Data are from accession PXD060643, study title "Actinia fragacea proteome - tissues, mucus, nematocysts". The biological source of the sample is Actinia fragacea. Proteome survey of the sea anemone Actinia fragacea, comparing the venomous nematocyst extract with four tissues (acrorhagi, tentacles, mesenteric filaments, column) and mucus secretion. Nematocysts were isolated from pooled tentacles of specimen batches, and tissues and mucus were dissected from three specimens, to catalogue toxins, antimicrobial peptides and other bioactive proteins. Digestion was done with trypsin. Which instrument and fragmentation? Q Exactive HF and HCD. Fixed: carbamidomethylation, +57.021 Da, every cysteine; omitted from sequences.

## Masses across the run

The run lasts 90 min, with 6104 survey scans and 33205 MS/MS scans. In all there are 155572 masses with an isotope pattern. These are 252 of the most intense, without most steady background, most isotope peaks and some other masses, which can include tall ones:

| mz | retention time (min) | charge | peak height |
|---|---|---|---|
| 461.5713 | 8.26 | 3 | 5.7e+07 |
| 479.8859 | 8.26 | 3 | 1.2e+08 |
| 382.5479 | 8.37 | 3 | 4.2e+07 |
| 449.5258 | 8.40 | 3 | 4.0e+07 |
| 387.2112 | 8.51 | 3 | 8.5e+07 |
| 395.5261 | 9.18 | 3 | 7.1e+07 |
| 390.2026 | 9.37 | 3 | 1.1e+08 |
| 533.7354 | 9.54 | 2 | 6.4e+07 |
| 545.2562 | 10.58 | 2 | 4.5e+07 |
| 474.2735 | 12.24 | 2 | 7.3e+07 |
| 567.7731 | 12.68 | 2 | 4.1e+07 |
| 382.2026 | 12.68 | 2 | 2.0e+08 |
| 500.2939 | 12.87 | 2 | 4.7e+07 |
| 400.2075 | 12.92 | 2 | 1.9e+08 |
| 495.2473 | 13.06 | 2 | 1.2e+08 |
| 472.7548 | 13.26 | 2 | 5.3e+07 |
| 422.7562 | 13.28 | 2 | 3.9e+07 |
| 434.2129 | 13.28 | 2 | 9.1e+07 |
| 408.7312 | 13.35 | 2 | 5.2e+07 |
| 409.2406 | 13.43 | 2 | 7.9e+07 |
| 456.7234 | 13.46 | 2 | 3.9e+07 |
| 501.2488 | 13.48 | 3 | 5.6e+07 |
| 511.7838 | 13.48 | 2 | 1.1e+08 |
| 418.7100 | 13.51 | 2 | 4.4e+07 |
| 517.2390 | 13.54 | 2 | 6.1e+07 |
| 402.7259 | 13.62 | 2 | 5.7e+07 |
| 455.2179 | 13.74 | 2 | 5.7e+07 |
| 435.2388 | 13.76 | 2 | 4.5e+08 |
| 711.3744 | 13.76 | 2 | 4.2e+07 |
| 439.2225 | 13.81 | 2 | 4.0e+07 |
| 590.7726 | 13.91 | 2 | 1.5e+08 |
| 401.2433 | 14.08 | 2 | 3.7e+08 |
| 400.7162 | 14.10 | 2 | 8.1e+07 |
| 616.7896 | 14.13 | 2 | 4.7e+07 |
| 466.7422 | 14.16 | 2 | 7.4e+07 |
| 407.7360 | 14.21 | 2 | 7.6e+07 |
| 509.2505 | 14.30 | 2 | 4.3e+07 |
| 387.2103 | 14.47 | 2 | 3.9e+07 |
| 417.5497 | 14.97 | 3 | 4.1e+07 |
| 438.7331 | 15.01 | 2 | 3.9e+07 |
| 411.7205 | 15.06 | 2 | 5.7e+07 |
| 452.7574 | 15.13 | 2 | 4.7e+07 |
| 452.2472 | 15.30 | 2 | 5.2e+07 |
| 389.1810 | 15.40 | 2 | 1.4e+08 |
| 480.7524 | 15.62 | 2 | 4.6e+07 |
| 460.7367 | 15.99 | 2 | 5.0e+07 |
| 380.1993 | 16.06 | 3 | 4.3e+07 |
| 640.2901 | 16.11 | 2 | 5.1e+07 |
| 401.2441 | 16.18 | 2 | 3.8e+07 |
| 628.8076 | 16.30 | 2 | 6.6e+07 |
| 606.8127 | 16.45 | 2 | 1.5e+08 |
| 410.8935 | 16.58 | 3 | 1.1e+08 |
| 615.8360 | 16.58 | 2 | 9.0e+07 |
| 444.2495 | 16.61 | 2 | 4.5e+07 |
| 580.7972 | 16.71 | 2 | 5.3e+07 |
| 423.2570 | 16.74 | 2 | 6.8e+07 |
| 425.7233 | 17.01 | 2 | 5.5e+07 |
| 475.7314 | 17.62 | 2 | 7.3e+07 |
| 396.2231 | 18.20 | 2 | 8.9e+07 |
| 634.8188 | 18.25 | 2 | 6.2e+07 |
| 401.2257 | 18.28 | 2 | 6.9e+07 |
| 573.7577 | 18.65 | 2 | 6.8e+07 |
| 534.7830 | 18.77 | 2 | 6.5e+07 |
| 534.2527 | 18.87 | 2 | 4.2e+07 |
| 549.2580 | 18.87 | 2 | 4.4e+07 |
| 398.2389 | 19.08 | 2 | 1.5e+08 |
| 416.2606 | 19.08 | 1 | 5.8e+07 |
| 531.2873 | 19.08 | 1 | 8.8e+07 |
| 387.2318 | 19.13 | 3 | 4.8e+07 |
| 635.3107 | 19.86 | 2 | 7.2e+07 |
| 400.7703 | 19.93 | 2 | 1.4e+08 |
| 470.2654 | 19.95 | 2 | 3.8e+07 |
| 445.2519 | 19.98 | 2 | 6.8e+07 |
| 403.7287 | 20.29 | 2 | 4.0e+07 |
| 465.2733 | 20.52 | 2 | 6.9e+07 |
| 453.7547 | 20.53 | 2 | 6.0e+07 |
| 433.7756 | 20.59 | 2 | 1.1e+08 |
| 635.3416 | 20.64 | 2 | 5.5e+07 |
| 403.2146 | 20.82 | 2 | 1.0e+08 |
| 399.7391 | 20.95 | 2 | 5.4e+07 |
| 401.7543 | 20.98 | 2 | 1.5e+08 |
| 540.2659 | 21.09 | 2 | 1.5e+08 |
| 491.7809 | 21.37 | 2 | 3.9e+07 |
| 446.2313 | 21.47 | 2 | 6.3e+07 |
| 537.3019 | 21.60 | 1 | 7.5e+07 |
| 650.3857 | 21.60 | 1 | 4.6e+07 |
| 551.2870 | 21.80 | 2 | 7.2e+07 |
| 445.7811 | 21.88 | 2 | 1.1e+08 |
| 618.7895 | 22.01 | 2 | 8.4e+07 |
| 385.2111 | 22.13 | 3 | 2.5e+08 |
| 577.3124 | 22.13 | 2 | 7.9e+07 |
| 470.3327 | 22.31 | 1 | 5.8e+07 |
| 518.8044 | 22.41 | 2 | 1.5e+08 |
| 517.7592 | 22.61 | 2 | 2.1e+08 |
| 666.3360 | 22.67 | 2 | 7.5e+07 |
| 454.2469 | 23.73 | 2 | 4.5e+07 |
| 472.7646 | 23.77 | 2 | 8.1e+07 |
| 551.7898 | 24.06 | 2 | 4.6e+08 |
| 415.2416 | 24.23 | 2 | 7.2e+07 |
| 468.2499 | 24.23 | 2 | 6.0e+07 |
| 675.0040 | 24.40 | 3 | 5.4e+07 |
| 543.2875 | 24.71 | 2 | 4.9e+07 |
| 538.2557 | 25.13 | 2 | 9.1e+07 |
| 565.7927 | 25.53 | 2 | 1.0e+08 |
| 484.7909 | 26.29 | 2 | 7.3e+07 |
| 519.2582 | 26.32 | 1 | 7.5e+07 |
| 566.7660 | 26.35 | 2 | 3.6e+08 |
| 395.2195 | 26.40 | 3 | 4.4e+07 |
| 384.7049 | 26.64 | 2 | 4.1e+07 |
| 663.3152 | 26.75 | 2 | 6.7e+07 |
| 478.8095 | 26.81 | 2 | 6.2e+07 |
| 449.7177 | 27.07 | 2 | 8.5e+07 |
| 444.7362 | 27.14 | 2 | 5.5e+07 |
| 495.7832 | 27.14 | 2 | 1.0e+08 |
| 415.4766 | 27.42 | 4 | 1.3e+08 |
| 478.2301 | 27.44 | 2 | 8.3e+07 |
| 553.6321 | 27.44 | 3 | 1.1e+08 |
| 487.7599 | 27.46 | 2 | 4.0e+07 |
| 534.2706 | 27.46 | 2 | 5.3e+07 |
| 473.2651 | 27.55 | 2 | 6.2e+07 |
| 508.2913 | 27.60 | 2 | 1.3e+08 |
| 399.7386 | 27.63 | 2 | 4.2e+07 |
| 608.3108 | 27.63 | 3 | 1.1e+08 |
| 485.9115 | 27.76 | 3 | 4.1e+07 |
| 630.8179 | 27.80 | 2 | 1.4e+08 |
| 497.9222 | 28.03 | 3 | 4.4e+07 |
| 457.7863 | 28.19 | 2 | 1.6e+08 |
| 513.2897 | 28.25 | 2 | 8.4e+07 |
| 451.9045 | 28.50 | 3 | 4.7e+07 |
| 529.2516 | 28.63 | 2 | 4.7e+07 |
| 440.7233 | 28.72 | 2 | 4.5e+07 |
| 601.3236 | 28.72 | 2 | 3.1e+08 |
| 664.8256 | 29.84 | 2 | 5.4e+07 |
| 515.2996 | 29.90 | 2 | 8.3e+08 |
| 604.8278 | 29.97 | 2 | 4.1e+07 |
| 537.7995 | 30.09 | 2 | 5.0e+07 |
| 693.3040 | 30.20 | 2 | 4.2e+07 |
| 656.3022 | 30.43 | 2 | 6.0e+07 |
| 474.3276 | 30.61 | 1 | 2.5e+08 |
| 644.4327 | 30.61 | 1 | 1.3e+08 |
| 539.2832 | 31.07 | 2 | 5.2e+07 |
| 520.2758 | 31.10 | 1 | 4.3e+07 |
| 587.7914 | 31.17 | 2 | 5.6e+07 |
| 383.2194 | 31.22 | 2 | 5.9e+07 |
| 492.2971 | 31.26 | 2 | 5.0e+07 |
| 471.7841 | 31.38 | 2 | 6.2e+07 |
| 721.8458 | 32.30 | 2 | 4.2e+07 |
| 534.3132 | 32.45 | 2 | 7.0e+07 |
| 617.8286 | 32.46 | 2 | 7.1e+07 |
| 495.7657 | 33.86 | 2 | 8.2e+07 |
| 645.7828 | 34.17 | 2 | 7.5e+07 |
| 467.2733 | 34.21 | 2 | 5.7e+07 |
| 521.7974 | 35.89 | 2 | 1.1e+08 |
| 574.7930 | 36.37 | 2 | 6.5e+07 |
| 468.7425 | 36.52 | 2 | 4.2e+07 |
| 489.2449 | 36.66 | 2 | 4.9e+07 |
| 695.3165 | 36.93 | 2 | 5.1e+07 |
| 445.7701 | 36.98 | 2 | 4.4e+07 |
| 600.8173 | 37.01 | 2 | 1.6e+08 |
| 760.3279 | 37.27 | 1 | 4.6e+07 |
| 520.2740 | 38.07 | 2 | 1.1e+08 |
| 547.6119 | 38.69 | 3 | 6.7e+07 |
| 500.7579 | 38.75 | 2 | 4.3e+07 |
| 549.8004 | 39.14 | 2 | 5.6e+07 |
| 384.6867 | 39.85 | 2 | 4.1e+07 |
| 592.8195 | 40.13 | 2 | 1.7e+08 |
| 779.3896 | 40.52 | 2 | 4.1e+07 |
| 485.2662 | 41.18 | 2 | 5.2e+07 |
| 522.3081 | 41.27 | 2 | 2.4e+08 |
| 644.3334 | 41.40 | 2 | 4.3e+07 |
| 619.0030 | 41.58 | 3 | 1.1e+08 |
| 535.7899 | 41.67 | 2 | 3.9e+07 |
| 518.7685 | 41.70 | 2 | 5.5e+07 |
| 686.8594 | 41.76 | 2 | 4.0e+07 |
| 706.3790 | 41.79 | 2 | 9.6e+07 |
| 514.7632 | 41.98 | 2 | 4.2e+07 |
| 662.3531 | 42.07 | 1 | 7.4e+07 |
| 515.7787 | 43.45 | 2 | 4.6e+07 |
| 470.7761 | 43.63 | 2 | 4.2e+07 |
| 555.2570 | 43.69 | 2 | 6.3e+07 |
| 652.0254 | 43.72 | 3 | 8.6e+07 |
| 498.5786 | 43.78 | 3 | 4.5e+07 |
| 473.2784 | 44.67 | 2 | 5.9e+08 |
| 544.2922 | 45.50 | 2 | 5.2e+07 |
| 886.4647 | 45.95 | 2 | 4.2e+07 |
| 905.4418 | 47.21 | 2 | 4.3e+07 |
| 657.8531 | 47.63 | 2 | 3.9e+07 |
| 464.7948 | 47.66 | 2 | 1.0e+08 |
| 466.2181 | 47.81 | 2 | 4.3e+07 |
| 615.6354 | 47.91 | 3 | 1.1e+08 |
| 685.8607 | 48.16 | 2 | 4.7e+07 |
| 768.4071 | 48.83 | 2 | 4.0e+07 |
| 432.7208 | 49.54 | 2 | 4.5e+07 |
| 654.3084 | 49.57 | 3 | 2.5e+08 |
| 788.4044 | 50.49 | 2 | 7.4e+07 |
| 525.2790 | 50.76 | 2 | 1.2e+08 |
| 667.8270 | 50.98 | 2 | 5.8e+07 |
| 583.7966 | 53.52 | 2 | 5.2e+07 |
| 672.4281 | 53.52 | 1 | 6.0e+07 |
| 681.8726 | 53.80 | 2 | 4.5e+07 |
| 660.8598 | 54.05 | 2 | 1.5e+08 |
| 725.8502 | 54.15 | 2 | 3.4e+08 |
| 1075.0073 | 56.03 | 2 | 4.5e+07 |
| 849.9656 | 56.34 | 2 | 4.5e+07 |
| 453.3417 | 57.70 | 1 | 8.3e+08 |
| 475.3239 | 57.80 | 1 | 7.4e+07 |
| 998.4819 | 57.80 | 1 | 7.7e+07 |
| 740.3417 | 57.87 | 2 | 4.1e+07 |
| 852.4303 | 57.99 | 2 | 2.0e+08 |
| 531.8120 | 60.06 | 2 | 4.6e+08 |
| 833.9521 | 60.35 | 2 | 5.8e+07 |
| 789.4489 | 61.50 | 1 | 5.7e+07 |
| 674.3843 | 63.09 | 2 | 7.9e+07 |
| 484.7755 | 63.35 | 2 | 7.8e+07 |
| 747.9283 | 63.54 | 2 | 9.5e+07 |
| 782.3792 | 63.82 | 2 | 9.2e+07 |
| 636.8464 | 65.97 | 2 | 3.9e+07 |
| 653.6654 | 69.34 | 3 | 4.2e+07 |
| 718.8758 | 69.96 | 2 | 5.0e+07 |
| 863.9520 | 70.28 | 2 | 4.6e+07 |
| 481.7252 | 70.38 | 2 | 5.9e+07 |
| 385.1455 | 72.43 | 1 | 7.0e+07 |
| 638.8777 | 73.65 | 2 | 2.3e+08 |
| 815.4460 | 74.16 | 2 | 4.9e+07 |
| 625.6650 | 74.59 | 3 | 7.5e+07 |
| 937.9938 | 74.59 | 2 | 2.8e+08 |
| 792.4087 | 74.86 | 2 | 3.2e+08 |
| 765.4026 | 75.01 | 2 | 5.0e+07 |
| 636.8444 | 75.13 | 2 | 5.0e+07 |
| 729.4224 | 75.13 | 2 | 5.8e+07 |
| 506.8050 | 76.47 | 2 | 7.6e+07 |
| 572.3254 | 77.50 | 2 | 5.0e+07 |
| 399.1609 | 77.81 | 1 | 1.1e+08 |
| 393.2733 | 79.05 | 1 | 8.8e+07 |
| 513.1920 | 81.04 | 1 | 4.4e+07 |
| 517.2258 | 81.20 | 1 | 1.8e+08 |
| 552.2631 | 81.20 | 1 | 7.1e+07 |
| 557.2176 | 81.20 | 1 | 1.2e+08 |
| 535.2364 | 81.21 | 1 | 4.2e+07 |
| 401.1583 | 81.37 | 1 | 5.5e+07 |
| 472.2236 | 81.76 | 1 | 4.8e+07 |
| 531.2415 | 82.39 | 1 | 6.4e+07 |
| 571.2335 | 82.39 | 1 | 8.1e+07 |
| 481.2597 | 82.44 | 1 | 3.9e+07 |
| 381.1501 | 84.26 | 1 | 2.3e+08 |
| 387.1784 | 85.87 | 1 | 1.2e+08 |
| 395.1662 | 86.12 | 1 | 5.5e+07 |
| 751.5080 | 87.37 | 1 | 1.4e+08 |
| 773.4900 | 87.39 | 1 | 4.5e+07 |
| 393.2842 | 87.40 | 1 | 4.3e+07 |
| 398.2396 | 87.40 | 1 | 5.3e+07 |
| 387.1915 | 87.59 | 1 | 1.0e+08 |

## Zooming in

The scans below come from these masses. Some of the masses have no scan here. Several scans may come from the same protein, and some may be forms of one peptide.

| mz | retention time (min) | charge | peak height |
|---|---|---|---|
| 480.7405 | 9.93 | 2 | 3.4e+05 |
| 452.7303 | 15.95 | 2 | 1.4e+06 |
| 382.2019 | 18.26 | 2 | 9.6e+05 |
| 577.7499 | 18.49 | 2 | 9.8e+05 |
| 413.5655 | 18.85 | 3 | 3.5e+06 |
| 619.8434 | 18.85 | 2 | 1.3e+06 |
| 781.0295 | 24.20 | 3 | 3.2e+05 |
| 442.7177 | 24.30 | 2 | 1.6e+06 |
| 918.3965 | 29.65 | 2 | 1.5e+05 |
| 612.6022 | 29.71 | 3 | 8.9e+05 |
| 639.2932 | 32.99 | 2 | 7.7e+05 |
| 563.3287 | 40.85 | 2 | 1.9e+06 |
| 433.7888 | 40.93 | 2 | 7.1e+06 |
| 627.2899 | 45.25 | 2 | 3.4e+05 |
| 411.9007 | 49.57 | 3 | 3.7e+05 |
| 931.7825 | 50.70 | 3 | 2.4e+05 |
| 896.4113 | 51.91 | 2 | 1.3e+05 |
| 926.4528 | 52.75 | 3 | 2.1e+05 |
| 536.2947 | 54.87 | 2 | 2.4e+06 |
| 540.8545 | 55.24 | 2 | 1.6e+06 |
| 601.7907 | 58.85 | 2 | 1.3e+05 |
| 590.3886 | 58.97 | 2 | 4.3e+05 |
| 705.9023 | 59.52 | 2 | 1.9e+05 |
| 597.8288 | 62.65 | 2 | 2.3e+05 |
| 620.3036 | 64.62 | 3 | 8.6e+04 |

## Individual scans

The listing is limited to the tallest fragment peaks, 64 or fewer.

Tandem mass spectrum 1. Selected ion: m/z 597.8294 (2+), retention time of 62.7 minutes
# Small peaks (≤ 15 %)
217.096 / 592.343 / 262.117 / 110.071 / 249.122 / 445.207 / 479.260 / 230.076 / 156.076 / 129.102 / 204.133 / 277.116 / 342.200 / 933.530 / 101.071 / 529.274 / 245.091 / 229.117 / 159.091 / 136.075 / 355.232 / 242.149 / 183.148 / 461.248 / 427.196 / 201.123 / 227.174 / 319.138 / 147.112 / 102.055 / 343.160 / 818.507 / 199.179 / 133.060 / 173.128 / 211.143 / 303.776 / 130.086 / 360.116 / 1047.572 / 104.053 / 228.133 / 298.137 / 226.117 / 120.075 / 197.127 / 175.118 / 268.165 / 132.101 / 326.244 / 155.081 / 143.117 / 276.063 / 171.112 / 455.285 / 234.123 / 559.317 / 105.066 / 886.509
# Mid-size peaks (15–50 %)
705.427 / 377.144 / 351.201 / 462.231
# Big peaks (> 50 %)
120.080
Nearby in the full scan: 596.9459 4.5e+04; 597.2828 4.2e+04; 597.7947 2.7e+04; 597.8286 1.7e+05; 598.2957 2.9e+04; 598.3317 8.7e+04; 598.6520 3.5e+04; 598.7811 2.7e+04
Interpreted peaks: imm(Q) at 101.071; imm(F) at 120.080; y1-H2O at 129.102; y1-NH3 at 130.086; y1 at 147.112; internal-IL-CO at 199.179; internal-DI-CO at 201.123; y2 at 204.133; internal-IL at 227.174; internal-DI at 229.117; internal-ND at 230.076; a2 at 234.123; internal-LQ at 242.149; b2-NH3 at 245.091; b2 at 262.117; internal-DIL at 342.200; internal-NDI at 343.160; y3 at 351.201; internal-LLQ at 355.232; b3-NH3 at 360.116; b3 at 377.144; internal-DILL at 455.285; y4-H2O at 461.248; y4-NH3 at 462.231; y4 at 479.260; y5 at 592.343; y6 at 705.427; y7 at 818.507; y8 at 933.530; y9 at 1047.572
Assignment: FNDILLQFGK
P(correct): 99%
Source protein: Dynein heavy chain 10, axonemal-like (LOC116304786, A0A6P8IU36, Actinia tenebrosa)

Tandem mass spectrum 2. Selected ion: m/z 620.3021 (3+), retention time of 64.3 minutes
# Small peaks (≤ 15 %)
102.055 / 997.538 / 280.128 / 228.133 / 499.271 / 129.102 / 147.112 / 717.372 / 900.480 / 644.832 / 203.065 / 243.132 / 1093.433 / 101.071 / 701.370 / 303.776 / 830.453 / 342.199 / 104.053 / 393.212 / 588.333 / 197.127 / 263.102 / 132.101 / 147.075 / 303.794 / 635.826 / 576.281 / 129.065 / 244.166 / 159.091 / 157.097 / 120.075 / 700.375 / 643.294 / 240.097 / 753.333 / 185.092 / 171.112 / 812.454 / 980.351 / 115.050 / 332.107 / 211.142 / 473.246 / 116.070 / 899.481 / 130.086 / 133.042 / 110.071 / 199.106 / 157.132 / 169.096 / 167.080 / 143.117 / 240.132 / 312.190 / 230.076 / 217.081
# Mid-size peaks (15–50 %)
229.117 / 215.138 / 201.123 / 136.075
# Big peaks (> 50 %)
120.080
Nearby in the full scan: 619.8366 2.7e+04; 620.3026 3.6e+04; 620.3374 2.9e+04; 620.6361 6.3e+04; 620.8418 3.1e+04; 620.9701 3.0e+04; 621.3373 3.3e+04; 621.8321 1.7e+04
Interpreted peaks: none made
Assignment: not identified

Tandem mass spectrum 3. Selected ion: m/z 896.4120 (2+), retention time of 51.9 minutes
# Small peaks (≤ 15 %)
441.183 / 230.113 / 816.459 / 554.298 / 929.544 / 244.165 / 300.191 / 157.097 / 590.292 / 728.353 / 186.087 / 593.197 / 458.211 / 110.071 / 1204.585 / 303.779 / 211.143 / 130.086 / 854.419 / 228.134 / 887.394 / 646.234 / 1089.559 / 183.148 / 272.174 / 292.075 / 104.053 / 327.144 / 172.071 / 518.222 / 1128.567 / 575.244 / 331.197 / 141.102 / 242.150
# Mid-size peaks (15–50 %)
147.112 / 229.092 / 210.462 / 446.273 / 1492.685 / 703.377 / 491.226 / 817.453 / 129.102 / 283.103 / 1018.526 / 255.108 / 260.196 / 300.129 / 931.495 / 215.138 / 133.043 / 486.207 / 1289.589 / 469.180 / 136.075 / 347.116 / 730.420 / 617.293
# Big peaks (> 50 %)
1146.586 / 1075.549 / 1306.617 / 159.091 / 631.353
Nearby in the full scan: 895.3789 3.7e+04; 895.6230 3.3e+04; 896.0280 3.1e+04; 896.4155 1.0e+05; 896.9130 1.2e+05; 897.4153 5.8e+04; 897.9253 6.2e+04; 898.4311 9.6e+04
Interpreted peaks: y1-H2O at 129.102; y1-NH3 at 130.086; imm(C(cam)) at 133.043; y1 at 147.112; internal-VG at 157.097; imm(W) at 159.091; b2 at 172.071; internal-GQ at 186.087; b3 at 229.092; y2 at 260.196; b4-NH3 at 283.103; b4 at 300.129; internal-WC at 347.116; y3 at 446.273; a5 at 458.211; b5-NH3 at 469.180; b5 at 486.207; y5 at 631.353; b6 at 646.234; y6 at 730.420; y7 at 817.453; y8 at 931.495; y9 at 1018.526; y10 at 1075.549; y11-H2O at 1128.567; y11 at 1146.586; y12-NH3 at 1289.589; y12 at 1306.617; y13 at 1492.685
Assignment: GNGAWCAGSNSVGQWIK
P(correct): 99%
Source protein: Metalloendopeptidase (LOC116305174, A0A6P8IUE1, Actinia tenebrosa)

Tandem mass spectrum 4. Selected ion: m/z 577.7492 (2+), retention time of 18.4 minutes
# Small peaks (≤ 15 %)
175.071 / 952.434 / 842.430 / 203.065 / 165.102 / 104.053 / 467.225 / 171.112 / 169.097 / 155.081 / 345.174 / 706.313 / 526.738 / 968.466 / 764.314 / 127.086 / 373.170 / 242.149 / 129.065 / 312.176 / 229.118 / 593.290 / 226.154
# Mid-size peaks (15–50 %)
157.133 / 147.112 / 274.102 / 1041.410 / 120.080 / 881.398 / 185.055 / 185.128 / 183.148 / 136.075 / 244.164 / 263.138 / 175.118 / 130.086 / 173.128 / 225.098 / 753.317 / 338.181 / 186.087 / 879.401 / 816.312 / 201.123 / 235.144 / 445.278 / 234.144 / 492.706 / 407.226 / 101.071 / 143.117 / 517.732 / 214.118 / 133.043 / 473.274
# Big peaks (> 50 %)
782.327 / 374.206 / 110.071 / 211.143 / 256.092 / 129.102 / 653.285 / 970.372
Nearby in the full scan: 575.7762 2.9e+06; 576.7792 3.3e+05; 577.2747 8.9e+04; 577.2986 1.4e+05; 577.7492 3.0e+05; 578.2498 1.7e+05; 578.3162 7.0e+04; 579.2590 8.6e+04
Interpreted peaks: y1-H2O at 129.102; y1-NH3 at 130.086; imm(C(cam)) at 133.043; imm(Y) at 136.075; y1 at 147.112; a2 at 157.133; b2 at 185.128; y2-H2O at 226.154; b3 at 242.149; y2 at 244.164; y3 at 407.226; y5 at 593.290; y6 at 753.317; y8 at 970.372; y9 at 1041.410
Assignment: IAGCCADYPK
P(correct): 99%
Source protein: Uncharacterized protein LOC116307656 (LOC116307656, A0A6P8J2K8, Actinia tenebrosa)

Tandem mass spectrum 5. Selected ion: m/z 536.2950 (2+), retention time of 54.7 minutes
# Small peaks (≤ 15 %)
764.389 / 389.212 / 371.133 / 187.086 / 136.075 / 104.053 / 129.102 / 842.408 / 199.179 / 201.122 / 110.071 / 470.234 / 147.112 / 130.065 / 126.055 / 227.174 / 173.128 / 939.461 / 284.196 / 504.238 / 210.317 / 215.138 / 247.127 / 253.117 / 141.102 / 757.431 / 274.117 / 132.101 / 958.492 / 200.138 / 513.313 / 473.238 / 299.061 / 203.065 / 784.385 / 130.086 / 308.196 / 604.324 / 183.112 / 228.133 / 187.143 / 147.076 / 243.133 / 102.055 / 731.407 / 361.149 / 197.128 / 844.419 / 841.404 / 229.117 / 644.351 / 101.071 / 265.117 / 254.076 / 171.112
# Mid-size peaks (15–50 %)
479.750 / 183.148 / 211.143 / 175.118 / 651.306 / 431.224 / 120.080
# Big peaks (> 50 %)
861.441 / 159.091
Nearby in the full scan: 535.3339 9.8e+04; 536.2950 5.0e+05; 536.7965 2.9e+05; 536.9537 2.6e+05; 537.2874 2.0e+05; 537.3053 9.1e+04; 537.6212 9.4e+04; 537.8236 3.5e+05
Interpreted peaks: imm(F) at 120.080; y1 at 175.118; a2 at 183.148; b2 at 211.143; b3 at 308.196; y3 at 389.212; y7++ at 431.224; internal-PLFD at 473.238; y8++ at 479.750; y4 at 504.238; y5 at 651.306; y6 at 764.389; y7-NH3 at 844.419; y7 at 861.441; y8 at 958.492
Assignment: LPPLFDVDR
P(correct): 99%
Source protein: Dynein heavy chain 10, axonemal-like (LOC116304786, A0A6P8IU36, Actinia tenebrosa)

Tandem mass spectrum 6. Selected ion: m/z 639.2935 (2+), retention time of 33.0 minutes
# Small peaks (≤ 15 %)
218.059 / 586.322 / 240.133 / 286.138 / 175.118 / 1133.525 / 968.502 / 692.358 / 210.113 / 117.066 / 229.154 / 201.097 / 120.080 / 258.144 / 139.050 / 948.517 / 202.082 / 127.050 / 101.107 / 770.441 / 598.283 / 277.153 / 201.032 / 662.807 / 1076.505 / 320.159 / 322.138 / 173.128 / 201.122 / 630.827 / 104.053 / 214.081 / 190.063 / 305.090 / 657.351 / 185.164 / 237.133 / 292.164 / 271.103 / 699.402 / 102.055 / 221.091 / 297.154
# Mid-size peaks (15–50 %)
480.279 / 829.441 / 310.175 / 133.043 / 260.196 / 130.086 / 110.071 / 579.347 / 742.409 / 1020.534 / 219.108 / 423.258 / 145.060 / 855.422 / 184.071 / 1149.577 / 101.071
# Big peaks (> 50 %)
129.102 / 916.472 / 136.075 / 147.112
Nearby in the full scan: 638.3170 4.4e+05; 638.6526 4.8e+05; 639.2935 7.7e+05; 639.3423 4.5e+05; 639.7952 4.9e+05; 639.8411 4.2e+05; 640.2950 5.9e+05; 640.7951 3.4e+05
Interpreted peaks: imm(K) at 101.107; a2 at 117.066; b2-H2O at 127.050; y1-H2O at 129.102; y1-NH3 at 130.086; imm(C(cam)) at 133.043; imm(Y) at 136.075; b2 at 145.060; y1 at 147.112; b3-H2O at 184.071; internal-GC-CO at 190.063; b3 at 202.082; internal-GC at 218.059; internal-GY at 221.091; y2 at 260.196; internal-YL at 277.153; internal-SGC at 305.090; internal-YVG at 320.159; y3 at 423.258; y4 at 480.279; y5 at 579.347; y6 at 742.409; y7 at 829.441; y8 at 916.472; y9 at 1076.505; y10 at 1133.525
Assignment: GSGCSSYVGYLK
P(correct): 99%
Source protein: Metalloendopeptidase (LOC116305174, A0A6P8IUE1, Actinia tenebrosa)
Looks chimeric with: KESYAIYIYK (2+), giving b2 at 258.144; y2 at 310.175; y4 at 586.322; b6 at 692.358; y5 at 699.402; y6 at 770.441; b7 at 855.422; b8 at 968.502; y8 at 1020.534; y9 at 1149.577

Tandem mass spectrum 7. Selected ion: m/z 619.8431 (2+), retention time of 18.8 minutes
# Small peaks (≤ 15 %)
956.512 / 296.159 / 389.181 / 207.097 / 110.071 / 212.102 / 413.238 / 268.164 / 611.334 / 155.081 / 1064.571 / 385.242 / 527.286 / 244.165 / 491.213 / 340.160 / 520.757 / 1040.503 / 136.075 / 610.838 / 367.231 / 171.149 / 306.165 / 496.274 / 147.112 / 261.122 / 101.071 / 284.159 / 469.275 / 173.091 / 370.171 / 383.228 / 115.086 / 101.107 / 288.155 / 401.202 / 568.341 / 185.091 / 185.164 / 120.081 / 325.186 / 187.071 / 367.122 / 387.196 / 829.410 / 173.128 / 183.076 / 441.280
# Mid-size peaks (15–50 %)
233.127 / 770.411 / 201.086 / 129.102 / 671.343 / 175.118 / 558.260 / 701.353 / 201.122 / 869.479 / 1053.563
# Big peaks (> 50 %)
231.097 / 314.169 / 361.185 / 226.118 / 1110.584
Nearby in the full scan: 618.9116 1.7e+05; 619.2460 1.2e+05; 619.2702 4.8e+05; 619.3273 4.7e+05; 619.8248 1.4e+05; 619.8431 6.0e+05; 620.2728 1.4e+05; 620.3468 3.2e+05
Interpreted peaks: a1 at 101.107; y1 at 175.118; internal-PSV at 284.159; y3-NH3 at 370.171; internal-PSVV at 383.228; y3 at 387.196; a5 at 441.280; b5 at 469.275; y10++ at 527.286; y5 at 558.260; b6 at 568.341; parent-H2O++ at 610.838; parent-NH3++ at 611.334; y6 at 671.343; y7 at 770.411; y8 at 869.479; y9 at 956.512; y10 at 1053.563; b11 at 1064.571; y11 at 1110.584
Assignment: KGPSVVLGNPDR
P(correct): 99%
Source protein: Metalloendopeptidase (LOC116305174, A0A6P8IUE1, Actinia tenebrosa)

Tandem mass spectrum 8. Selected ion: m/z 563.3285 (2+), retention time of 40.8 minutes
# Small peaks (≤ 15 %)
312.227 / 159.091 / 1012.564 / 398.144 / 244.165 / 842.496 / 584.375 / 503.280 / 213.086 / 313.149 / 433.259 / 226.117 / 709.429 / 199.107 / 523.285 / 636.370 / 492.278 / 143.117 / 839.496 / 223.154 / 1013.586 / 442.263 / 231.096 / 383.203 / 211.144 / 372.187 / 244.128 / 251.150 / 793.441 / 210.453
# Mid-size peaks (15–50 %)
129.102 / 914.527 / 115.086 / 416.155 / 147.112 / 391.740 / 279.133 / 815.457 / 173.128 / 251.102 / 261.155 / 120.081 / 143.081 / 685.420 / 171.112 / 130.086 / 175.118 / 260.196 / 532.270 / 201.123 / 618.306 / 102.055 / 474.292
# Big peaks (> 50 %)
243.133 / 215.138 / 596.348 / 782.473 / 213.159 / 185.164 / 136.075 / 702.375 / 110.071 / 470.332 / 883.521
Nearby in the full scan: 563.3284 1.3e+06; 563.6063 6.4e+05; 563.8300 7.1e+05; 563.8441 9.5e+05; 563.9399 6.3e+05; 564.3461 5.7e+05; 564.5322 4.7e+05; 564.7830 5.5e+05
Interpreted peaks: imm(E) at 102.055; y1-H2O at 129.102; y1-NH3 at 130.086; y1 at 147.112; a2 at 215.138; b2 at 243.133; y2 at 260.196; internal-PTN at 313.149; y7++ at 391.740; y8-H2O++ at 433.259; y8++ at 442.263; y4 at 470.332; internal-PTNPL at 523.285; y5 at 584.375; internal-PTNPLL at 636.370; y6 at 685.420; y7 at 782.473; y8 at 883.521; y9 at 1012.564
Assignment: IETPTNPLLK
P(correct): 99%
Source protein: cystathionine gamma-lyase (LOC116290948, A0A6P8HG42, Actinia tenebrosa)

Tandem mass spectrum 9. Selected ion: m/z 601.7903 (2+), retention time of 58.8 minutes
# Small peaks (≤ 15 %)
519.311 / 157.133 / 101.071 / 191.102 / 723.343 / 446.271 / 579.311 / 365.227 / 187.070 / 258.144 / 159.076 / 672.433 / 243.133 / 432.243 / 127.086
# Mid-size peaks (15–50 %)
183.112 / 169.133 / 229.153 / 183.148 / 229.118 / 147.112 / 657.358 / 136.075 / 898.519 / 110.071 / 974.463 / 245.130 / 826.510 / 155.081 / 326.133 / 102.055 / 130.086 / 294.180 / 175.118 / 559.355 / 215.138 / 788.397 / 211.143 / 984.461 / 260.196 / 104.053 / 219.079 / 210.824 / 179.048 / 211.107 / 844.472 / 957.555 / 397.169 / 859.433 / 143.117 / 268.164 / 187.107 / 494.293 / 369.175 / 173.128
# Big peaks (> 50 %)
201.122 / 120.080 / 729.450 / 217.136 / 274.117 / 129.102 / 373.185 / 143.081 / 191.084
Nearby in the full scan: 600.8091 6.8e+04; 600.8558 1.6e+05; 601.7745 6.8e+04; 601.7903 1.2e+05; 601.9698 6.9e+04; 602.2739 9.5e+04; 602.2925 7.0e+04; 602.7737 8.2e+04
Interpreted peaks: a1 at 102.055; imm(M) at 104.053; imm(F) at 120.080; y1-H2O at 129.102; y1-NH3 at 130.086; imm(Y) at 136.075; y1 at 147.112; a2 at 201.122; b2-H2O at 211.107; b2 at 229.118; y2 at 294.180; b3-H2O at 326.133; b4-H2O at 397.169; y4 at 494.293; y5 at 657.358; y6 at 788.397; y7 at 859.433; y8 at 974.463
Assignment: EVDAMYSLFK
P(correct): 99%
Source protein: Dynein heavy chain 10, axonemal-like (LOC116304786, A0A6P8IU36, Actinia tenebrosa)

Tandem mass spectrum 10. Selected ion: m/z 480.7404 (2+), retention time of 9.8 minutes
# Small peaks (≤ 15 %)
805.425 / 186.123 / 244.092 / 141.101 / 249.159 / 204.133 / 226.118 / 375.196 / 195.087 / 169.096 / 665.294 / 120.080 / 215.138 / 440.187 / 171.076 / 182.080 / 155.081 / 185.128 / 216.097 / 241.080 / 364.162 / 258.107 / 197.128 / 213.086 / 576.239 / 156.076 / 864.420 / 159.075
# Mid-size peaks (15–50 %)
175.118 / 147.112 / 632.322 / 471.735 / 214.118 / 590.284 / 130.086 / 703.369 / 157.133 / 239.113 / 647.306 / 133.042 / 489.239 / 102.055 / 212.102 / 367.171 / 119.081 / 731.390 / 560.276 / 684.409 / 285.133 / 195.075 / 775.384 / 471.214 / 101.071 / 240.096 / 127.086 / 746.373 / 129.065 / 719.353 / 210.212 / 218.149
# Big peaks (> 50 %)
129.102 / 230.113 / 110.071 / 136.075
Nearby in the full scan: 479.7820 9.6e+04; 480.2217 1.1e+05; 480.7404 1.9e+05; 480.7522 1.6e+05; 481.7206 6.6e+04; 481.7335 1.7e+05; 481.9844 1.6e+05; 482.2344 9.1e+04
Interpreted peaks: a1 at 101.071; imm(E) at 102.055; y1 at 175.118; a2 at 230.113; b2-H2O at 240.096; b2-NH3 at 241.080; b2 at 258.107; y3 at 375.196; parent-H2O++ at 471.735; y4 at 489.239; y5 at 590.284; y6 at 703.369
Assignment: QELTNAER
P(correct): 99%
Source protein: Dynein heavy chain 10, axonemal-like (LOC116304786, A0A6P8IU36, Actinia tenebrosa)

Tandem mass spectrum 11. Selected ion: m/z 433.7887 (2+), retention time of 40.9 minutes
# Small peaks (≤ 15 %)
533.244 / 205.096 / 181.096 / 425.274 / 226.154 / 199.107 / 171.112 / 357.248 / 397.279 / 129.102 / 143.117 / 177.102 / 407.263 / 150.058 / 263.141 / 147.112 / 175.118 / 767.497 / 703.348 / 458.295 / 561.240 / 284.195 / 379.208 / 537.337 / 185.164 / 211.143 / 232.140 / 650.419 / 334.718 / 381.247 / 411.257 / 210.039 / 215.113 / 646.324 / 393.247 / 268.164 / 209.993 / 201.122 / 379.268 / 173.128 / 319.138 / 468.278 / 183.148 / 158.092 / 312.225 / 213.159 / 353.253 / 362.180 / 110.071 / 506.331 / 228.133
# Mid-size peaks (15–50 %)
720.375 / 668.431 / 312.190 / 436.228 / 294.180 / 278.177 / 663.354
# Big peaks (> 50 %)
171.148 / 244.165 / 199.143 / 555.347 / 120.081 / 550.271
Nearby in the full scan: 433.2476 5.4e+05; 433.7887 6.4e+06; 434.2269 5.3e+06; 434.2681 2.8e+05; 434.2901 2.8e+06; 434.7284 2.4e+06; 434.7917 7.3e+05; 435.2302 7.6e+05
Interpreted peaks: y1-H2O at 129.102; y1 at 147.112; internal-PT-CO at 171.112; a2 at 171.148; internal-PT-H2O at 181.096; internal-IP-CO at 183.148; internal-VI-CO at 185.164; internal-PT at 199.107; b2 at 199.143; internal-IP at 211.143; internal-VI at 213.159; y2-H2O at 226.154; y2 at 244.165; y5++ at 278.177; internal-IPT-H2O at 294.180; internal-IPT at 312.190; b3 at 312.225; y6++ at 334.718; y3 at 357.248; internal-VIPT at 411.257; parent-NH3++ at 425.274; y4 at 458.295; y5-H2O at 537.337; y5 at 555.347; y6-H2O at 650.419; y6 at 668.431; y7 at 767.497
Assignment: VVIPTIPK
P(correct): 99%
Source protein: Uncharacterized protein LOC116307656 (LOC116307656, A0A6P8J2K8, Actinia tenebrosa)

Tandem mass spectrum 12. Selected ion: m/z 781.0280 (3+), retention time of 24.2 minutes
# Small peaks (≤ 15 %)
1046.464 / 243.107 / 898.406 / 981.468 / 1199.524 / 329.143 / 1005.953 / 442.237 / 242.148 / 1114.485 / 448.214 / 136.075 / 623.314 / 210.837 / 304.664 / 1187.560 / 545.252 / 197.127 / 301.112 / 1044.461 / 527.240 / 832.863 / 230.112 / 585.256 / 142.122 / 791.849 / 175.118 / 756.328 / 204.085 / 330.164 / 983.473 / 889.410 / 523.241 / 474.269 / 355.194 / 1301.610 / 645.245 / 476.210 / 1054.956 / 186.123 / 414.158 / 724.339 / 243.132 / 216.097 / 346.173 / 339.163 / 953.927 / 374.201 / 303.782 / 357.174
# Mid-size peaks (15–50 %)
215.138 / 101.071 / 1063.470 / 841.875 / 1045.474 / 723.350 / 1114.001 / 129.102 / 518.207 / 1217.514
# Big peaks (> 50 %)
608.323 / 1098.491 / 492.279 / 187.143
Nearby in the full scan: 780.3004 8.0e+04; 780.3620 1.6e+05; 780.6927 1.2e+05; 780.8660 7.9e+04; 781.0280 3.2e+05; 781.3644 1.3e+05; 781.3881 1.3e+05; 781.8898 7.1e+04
Interpreted peaks: imm(Q) at 101.071; imm(Y) at 136.075; y1 at 175.118; a2 at 187.143; b2-H2O at 197.127; b2 at 215.138; internal-SQ at 216.097; internal-QL at 242.148; y5++ at 304.664; b3 at 330.164; b5-H2O at 527.240; b5 at 545.252; y5 at 608.323; y6 at 723.350; y15-H2O++ at 832.863; y15++ at 841.875; y16-H2O++ at 889.410; y16++ at 898.406; y17-NH3++ at 953.927; y18++ at 1005.953; y19-NH3++ at 1054.956; y19++ at 1063.470; y9 at 1098.491; y20++ at 1114.001; y10 at 1199.524
Assignment: ITDSQLTASSHTPYDDPHQAR as its M+1 isotope
P(correct): 99%
Source protein: Metalloendopeptidase (LOC116305174, A0A6P8IUE1, Actinia tenebrosa)

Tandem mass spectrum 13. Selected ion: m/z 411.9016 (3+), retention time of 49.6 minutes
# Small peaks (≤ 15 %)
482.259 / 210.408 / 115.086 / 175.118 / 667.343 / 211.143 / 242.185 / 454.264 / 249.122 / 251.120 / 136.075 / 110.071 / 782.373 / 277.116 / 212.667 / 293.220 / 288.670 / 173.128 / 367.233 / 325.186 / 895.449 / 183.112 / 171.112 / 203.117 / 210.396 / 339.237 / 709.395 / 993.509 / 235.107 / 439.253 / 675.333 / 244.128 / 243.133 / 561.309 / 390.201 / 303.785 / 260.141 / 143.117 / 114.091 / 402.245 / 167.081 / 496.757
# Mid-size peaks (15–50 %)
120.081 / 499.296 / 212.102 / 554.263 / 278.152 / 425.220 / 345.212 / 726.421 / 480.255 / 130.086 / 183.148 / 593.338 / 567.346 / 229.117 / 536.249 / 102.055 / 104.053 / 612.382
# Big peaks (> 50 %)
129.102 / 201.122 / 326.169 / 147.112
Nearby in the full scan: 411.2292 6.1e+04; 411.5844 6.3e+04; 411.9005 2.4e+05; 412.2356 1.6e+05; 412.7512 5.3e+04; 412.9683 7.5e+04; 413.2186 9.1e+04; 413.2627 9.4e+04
Interpreted peaks: imm(E) at 102.055; imm(M) at 104.053; imm(F) at 120.081; y1-H2O at 129.102; y1-NH3 at 130.086; y1 at 147.112; b2 at 242.185; y2-H2O at 260.141; y2 at 278.152; internal-PLD at 326.169; b3 at 339.237; internal-IEF at 390.201; y3 at 425.220; internal-PLDI at 439.253; internal-KPLD at 454.264; y8++ at 496.757; y4-H2O at 536.249; y4 at 554.263; b5 at 567.346; y5 at 667.343; y6 at 782.373; y7 at 895.449
Assignment: LKPLDIEFMK
P(correct): 99%
Source protein: Septin (LOC116306963, A0A6P8IZJ3, Actinia tenebrosa)

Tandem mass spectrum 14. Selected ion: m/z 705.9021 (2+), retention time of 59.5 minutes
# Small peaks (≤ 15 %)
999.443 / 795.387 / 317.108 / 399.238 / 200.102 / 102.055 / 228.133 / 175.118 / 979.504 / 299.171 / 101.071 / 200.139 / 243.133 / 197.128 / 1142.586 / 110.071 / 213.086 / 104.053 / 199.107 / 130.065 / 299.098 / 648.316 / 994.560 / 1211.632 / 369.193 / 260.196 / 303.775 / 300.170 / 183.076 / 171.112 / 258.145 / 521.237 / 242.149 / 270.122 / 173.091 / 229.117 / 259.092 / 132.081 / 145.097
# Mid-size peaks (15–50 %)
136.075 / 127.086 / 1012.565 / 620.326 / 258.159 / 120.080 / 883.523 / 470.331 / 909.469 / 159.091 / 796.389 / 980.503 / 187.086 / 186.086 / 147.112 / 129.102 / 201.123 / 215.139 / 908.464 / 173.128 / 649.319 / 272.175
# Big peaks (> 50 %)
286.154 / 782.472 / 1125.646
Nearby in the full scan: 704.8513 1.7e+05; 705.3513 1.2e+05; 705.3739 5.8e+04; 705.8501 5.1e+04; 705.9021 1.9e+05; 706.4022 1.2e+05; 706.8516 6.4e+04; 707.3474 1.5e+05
Relative to scan 8, this peptide measures about 285.15 Da heavier. Shared peaks include scan 8's y1, y2, y4, y7, y8 and y9.
Interpreted peaks: imm(E) at 102.055; y1-H2O at 129.102; y1 at 147.112; imm(W) at 159.091; a2 at 258.159; y2 at 260.196; b2 at 286.154; b3 at 399.238; y4 at 470.331; y7 at 782.472; y8 at 883.523; y9-H2O at 994.560; y9 at 1012.565; y10 at 1125.646
Assignment: VWIETPTNPLLK
P(correct): 99%
Source protein: cystathionine gamma-lyase (LOC116290948, A0A6P8HG42, Actinia tenebrosa)

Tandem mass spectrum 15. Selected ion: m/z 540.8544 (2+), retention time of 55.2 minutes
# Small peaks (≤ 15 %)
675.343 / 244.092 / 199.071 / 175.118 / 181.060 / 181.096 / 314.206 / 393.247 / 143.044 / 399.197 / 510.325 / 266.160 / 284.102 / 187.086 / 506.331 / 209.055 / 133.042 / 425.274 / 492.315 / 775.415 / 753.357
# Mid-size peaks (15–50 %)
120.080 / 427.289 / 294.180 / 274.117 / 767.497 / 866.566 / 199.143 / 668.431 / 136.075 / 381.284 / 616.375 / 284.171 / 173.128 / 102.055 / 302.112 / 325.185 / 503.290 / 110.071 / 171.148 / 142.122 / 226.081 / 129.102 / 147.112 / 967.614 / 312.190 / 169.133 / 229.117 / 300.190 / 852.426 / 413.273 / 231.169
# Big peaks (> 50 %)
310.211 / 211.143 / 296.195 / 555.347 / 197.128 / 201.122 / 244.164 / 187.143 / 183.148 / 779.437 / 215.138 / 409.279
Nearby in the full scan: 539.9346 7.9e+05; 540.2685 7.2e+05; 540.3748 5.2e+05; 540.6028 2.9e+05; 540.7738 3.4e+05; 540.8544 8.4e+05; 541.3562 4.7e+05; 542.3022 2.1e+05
Against scan 11, this peptide measures about 214.13 Da heavier. Shared peaks include that scan's y1, y2, y5, y6 and y7. Shifted by that mass: that scan's b2 to 413.273 (b4 here).
Interpreted peaks: y1-H2O at 129.102; y1 at 147.112; a2 at 187.143; b2-H2O at 197.128; b2 at 215.138; y2 at 244.164; internal-IPT-H2O at 294.180; b3-H2O at 296.195; internal-TVV at 300.190; internal-VIP at 310.211; internal-IPT at 312.190; b3 at 314.206; internal-VVIP at 409.279; b4 at 413.273; y8-NH3++ at 425.274; y5 at 555.347; y6 at 668.431; y7 at 767.497; y8 at 866.566; y9 at 967.614
Assignment: ITVVIPTIPK
P(correct): 99%
Source protein: Uncharacterized protein LOC116307656 (LOC116307656, A0A6P8J2K8, Actinia tenebrosa)

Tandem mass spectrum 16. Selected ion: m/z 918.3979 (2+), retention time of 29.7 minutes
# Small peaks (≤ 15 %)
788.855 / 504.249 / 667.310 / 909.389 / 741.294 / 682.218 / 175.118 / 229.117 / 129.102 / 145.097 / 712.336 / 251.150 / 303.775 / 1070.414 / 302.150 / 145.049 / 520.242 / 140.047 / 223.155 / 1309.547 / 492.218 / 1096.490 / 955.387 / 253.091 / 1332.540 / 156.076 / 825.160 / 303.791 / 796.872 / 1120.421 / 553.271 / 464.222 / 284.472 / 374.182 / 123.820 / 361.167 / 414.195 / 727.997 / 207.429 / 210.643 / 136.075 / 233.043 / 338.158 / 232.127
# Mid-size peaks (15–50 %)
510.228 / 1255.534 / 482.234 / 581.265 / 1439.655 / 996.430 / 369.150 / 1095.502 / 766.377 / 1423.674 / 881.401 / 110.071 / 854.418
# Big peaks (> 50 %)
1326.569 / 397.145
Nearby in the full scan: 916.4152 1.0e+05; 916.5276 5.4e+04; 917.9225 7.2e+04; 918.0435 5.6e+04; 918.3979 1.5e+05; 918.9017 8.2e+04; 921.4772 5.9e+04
Interpreted peaks: imm(H) at 110.071; imm(Y) at 136.075; y1 at 175.118; internal-HI-CO at 223.155; internal-HI at 251.150; internal-DH at 253.091; a4 at 369.150; b4 at 397.145; a5 at 482.234; b5-H2O at 492.218; y5 at 504.249; b5 at 510.228; a6 at 553.271; b6 at 581.265; y6 at 667.310; b7 at 741.294; y7 at 766.377; y14++ at 788.855; y8 at 881.401; parent-H2O++ at 909.389; b9 at 955.387; y9 at 996.430; b10 at 1070.414; y10 at 1095.502; y11 at 1255.534; y12-NH3 at 1309.547; y12 at 1326.569; b12 at 1332.540; y13 at 1439.655
Assignment: SGDHIACVDDVYGGTNR
P(correct): 99%
Source protein: cystathionine gamma-lyase (LOC116290948, A0A6P8HG42, Actinia tenebrosa)

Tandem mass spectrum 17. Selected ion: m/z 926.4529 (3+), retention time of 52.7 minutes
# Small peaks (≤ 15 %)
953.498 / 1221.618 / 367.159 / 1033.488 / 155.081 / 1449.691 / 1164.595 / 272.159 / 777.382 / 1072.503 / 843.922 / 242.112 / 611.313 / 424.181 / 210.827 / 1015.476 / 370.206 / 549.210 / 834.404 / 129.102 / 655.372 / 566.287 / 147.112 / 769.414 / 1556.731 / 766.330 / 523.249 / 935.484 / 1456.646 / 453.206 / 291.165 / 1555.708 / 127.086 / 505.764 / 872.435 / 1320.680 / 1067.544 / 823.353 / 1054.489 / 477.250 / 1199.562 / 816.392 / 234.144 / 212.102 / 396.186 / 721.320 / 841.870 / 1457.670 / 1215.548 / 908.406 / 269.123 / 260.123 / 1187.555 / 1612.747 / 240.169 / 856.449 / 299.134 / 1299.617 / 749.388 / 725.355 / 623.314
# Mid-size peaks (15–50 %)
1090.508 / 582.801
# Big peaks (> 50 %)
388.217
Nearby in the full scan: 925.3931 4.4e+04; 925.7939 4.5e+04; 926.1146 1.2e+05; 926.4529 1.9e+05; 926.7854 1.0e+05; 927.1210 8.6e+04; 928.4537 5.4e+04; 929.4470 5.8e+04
Interpreted peaks: a2 at 127.086; y1-H2O at 129.102; y1 at 147.112; b2 at 155.081; internal-GPG at 212.102; y2 at 234.144; b3 at 242.112; internal-NGP at 269.123; y3 at 291.165; b4 at 299.134; internal-PPGD at 367.159; y4-H2O at 370.206; y4 at 388.217; b5 at 396.186; internal-PGGPSG at 453.206; y11++ at 477.250; y12++ at 505.764; internal-PPGDVG at 523.249; y14++ at 582.801; y15++ at 611.313; y7 at 655.372; y9 at 769.414; y20++ at 843.922; y10 at 856.449; y21++ at 872.435; y11-H2O at 935.484; y11 at 953.498; y13 at 1067.544; y14 at 1164.595; y15 at 1221.618; y16 at 1320.680; b17 at 1457.670; b18 at 1556.731
Assignment: GPSGPP[Oxidation]GSNGPLGPPGDVGPGGPSGGPGLPGSK
P(correct): 60%
Next best: anything else (40%)
Source protein: Collagen alpha-1(I) chain-like (LOC116293465, A0A6P8HLZ0, Actinia tenebrosa), if the peptide is right

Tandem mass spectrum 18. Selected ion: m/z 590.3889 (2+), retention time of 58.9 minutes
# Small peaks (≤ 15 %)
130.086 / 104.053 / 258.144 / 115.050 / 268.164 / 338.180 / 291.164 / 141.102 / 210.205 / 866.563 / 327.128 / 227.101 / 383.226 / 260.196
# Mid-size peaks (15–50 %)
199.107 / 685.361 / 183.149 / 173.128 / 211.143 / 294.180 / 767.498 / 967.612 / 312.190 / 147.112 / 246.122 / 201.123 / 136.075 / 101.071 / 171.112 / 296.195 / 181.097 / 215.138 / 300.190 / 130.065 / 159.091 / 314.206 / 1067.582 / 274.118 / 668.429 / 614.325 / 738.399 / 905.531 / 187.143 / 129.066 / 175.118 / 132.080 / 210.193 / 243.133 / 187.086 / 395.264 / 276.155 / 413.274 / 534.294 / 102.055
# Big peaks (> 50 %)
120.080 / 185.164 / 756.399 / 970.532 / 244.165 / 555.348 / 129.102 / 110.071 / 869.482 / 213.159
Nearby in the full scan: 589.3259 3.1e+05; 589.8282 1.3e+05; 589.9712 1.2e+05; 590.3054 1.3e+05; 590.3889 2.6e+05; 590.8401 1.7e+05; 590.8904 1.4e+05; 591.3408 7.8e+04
Compared with scan 15, this peptide measures about 99.07 Da heavier. Shared peaks include that scan's y1, y2, y5, y6, y7, y8 and y9. Shifted by that mass: scan 15's b2 to 314.206 (b3 here), b3 to 413.274 (b4 here).
Interpreted peaks: y1-H2O at 129.102; y1-NH3 at 130.086; y1 at 147.112; a2 at 185.164; b2 at 213.159; y2 at 244.165; internal-IPT-H2O at 294.180; b3-H2O at 296.195; internal-TVV at 300.190; internal-IPT at 312.190; b3 at 314.206; b4-H2O at 395.264; b4 at 413.274; y5 at 555.348; y6 at 668.429; y7 at 767.498; y8 at 866.563; y9 at 967.612
Assignment: VITVVIPTIPK
P(correct): 99%
Source protein: Uncharacterized protein LOC116307656 (LOC116307656, A0A6P8J2K8, Actinia tenebrosa)

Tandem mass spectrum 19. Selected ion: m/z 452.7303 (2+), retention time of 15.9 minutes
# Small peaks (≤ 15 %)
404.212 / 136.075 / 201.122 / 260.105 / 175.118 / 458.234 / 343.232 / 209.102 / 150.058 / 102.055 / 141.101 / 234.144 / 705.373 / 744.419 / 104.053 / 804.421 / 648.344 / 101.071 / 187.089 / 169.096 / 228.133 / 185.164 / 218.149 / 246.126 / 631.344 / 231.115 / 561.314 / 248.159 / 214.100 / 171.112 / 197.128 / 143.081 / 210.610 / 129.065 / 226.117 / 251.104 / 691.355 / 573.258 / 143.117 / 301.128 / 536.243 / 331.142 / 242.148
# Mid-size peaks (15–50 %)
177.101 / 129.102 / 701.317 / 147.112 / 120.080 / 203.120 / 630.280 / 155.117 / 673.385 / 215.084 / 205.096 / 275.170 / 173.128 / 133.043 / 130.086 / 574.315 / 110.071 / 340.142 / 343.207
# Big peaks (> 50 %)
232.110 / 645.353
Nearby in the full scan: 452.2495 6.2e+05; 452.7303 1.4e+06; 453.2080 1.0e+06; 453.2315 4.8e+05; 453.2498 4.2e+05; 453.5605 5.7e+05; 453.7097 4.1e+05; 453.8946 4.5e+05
Interpreted peaks: imm(E) at 102.055; y1-H2O at 129.102; y1-NH3 at 130.086; a1 at 133.043; y1 at 147.112; y2-NH3 at 201.122; y2 at 218.149; internal-VAG at 228.133; a2 at 232.110; internal-AGL at 242.148; b2 at 260.105; y3 at 275.170; b3 at 331.142; y4 at 404.212; y6 at 574.315; y7 at 645.353; y8 at 744.419
Assignment: CVAGLEGAK
P(correct): 99%
Source protein: cystathionine gamma-lyase (LOC116290948, A0A6P8HG42, Actinia tenebrosa)

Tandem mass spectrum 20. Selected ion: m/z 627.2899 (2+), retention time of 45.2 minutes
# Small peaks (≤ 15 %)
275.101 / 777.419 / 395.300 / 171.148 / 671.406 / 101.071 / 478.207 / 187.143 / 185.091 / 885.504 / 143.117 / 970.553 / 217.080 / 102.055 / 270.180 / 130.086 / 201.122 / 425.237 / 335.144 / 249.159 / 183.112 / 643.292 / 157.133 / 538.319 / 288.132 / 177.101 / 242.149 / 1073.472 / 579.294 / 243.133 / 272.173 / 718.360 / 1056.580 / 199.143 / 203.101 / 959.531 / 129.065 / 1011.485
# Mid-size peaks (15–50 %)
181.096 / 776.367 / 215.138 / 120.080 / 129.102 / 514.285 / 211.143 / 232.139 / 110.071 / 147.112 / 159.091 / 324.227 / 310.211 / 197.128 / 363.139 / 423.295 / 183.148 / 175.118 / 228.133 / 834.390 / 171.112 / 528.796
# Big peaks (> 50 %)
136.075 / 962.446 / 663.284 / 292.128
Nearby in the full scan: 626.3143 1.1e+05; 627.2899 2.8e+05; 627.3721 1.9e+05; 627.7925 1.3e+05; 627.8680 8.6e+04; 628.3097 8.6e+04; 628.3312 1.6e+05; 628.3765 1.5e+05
Interpreted peaks: imm(Q) at 101.071; imm(Y) at 136.075; imm(W) at 159.091; y1 at 175.118; y2 at 232.139; b2-NH3 at 275.101; b2 at 292.128; b3 at 478.207; y6 at 663.284; y7 at 776.367; y8 at 962.446; y9-NH3 at 1073.472
Assignment: YQWLGMQDGR
P(correct): 99%
Source protein: Metalloendopeptidase (LOC116305174, A0A6P8IUE1, Actinia tenebrosa)

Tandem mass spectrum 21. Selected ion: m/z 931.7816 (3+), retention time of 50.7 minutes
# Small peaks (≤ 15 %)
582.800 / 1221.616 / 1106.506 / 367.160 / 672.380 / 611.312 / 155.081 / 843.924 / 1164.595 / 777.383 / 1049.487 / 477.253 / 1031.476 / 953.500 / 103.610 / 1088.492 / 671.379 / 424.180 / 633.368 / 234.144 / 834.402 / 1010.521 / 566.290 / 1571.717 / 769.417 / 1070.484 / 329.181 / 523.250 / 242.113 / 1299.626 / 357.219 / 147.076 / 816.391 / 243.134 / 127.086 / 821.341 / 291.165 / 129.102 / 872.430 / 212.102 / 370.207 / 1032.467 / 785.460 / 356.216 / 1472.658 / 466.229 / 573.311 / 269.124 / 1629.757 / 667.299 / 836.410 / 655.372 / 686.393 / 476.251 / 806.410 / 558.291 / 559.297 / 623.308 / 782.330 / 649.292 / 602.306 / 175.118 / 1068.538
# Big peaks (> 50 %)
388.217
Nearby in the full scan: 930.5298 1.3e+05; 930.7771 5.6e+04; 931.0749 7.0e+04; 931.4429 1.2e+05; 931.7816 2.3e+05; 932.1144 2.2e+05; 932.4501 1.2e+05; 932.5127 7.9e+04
Interpreted peaks: a2 at 127.086; y1-H2O at 129.102; b2 at 155.081; internal-GPG at 212.102; y2 at 234.144; b3 at 242.113; internal-GPGG at 269.124; y3 at 291.165; internal-PPGD at 367.160; y4-H2O at 370.207; y4 at 388.217; internal-PPGDV at 466.229; y11++ at 477.253; internal-PPGDVG at 523.250; y14++ at 582.800; y15-H2O++ at 602.306; y15++ at 611.312; y7 at 655.372; y9 at 769.417; y20++ at 843.924; y21++ at 872.430; y11 at 953.500; y12 at 1010.521; b12-H2O at 1032.467; y14 at 1164.595; y15 at 1221.616; b19 at 1629.757
Assignment: GPSGPP[Oxidation]GSNGP[Oxidation]LGPPGDVGPGGPSGGPGLPGSK
P(correct): 15%
Next best: GPSGPP[Oxidation]GSNGP[Oxidation]LGPPGDVGPGGPSGGPGIPGSK (15%); GPSGP[Oxidation]P[Oxidation]GSNGPLGPPGDVGPGGPSGGPGLPGSK (10%); anything else (60%)
Source protein: Collagen alpha-1(I) chain-like (LOC116293465, A0A6P8HLZ0, Actinia tenebrosa), if the peptide is right

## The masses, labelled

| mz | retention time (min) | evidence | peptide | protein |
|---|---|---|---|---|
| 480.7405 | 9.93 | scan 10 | QELTNAER | Dynein heavy chain 10, axonemal-like (A0A6P8IU36) |
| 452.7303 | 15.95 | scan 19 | CVAGLEGAK | cystathionine gamma-lyase (A0A6P8HG42) |
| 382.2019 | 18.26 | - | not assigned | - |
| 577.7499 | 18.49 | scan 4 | IAGCCADYPK | Uncharacterized protein LOC116307656 (A0A6P8J2K8) |
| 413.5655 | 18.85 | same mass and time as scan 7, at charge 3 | KGPSVVLGNPDR | Metalloendopeptidase (A0A6P8IUE1) |
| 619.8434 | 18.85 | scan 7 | KGPSVVLGNPDR | Metalloendopeptidase (A0A6P8IUE1) |
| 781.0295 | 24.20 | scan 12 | ITDSQLTASSHTPYDDPHQAR as its M+1 isotope | Metalloendopeptidase (A0A6P8IUE1) |
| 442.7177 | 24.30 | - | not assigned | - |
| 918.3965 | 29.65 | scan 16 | SGDHIACVDDVYGGTNR | cystathionine gamma-lyase (A0A6P8HG42) |
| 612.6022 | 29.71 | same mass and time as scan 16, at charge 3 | SGDHIACVDDVYGGTNR | cystathionine gamma-lyase (A0A6P8HG42) |
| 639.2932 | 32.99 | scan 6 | GSGCSSYVGYLK | Metalloendopeptidase (A0A6P8IUE1) |
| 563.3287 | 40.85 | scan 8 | IETPTNPLLK | cystathionine gamma-lyase (A0A6P8HG42) |
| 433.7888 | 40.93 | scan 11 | VVIPTIPK | Uncharacterized protein LOC116307656 (A0A6P8J2K8) |
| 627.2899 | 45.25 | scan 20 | YQWLGMQDGR | Metalloendopeptidase (A0A6P8IUE1) |
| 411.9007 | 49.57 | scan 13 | LKPLDIEFMK | Septin (A0A6P8IZJ3) |
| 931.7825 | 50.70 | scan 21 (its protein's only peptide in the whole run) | GPSGPP[Oxidation]GSNGP[Oxidation]LGPPGDVGPGGPSGGPGLPGSK (only a guess) | Collagen alpha-1(I) chain-like (A0A6P8HLZ0), if the peptide is right (rests on one peptide) |
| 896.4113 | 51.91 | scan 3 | GNGAWCAGSNSVGQWIK | Metalloendopeptidase (A0A6P8IUE1) |
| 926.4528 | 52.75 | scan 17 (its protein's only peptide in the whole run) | GPSGPP[Oxidation]GSNGPLGPPGDVGPGGPSGGPGLPGSK (uncertain) | Collagen alpha-1(I) chain-like (A0A6P8HLZ0), if the peptide is right (rests on one peptide) |
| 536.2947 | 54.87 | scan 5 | LPPLFDVDR | Dynein heavy chain 10, axonemal-like (A0A6P8IU36) |
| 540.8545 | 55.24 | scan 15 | ITVVIPTIPK | Uncharacterized protein LOC116307656 (A0A6P8J2K8) |
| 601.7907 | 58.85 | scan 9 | EVDAMYSLFK | Dynein heavy chain 10, axonemal-like (A0A6P8IU36) |
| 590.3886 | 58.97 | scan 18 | VITVVIPTIPK | Uncharacterized protein LOC116307656 (A0A6P8J2K8) |
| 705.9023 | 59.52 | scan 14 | VWIETPTNPLLK | cystathionine gamma-lyase (A0A6P8HG42) |
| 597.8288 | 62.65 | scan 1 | FNDILLQFGK | Dynein heavy chain 10, axonemal-like (A0A6P8IU36) |
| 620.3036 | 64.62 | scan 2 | not assigned | - |

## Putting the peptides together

- Scans 1, 5, 9 and 10: 4 peptides of Dynein heavy chain 10, axonemal-like (LOC116304786, A0A6P8IU36, Actinia tenebrosa). These scans cover residues 684-703, 1404-1411 and 4391-4399 of its 4650 residues.
- Scans 3, 6, 7, 12 and 20: 5 peptides of Metalloendopeptidase (LOC116305174, A0A6P8IUE1, Actinia tenebrosa). These scans cover residues 134-145, 241-252, 274-304 and 313-329 of its 426 residues.
- Scans 4, 11, 15 and 18: 4 peptides of Uncharacterized protein LOC116307656 (LOC116307656, A0A6P8J2K8, Actinia tenebrosa). These scans cover residues 129-138 and 254-264 of its 351 residues.
- Scans 8, 14, 16 and 19: 4 peptides of cystathionine gamma-lyase (LOC116290948, A0A6P8HG42, Actinia tenebrosa). These scans cover residues 71-79, 100-116 and 152-163 of its 400 residues.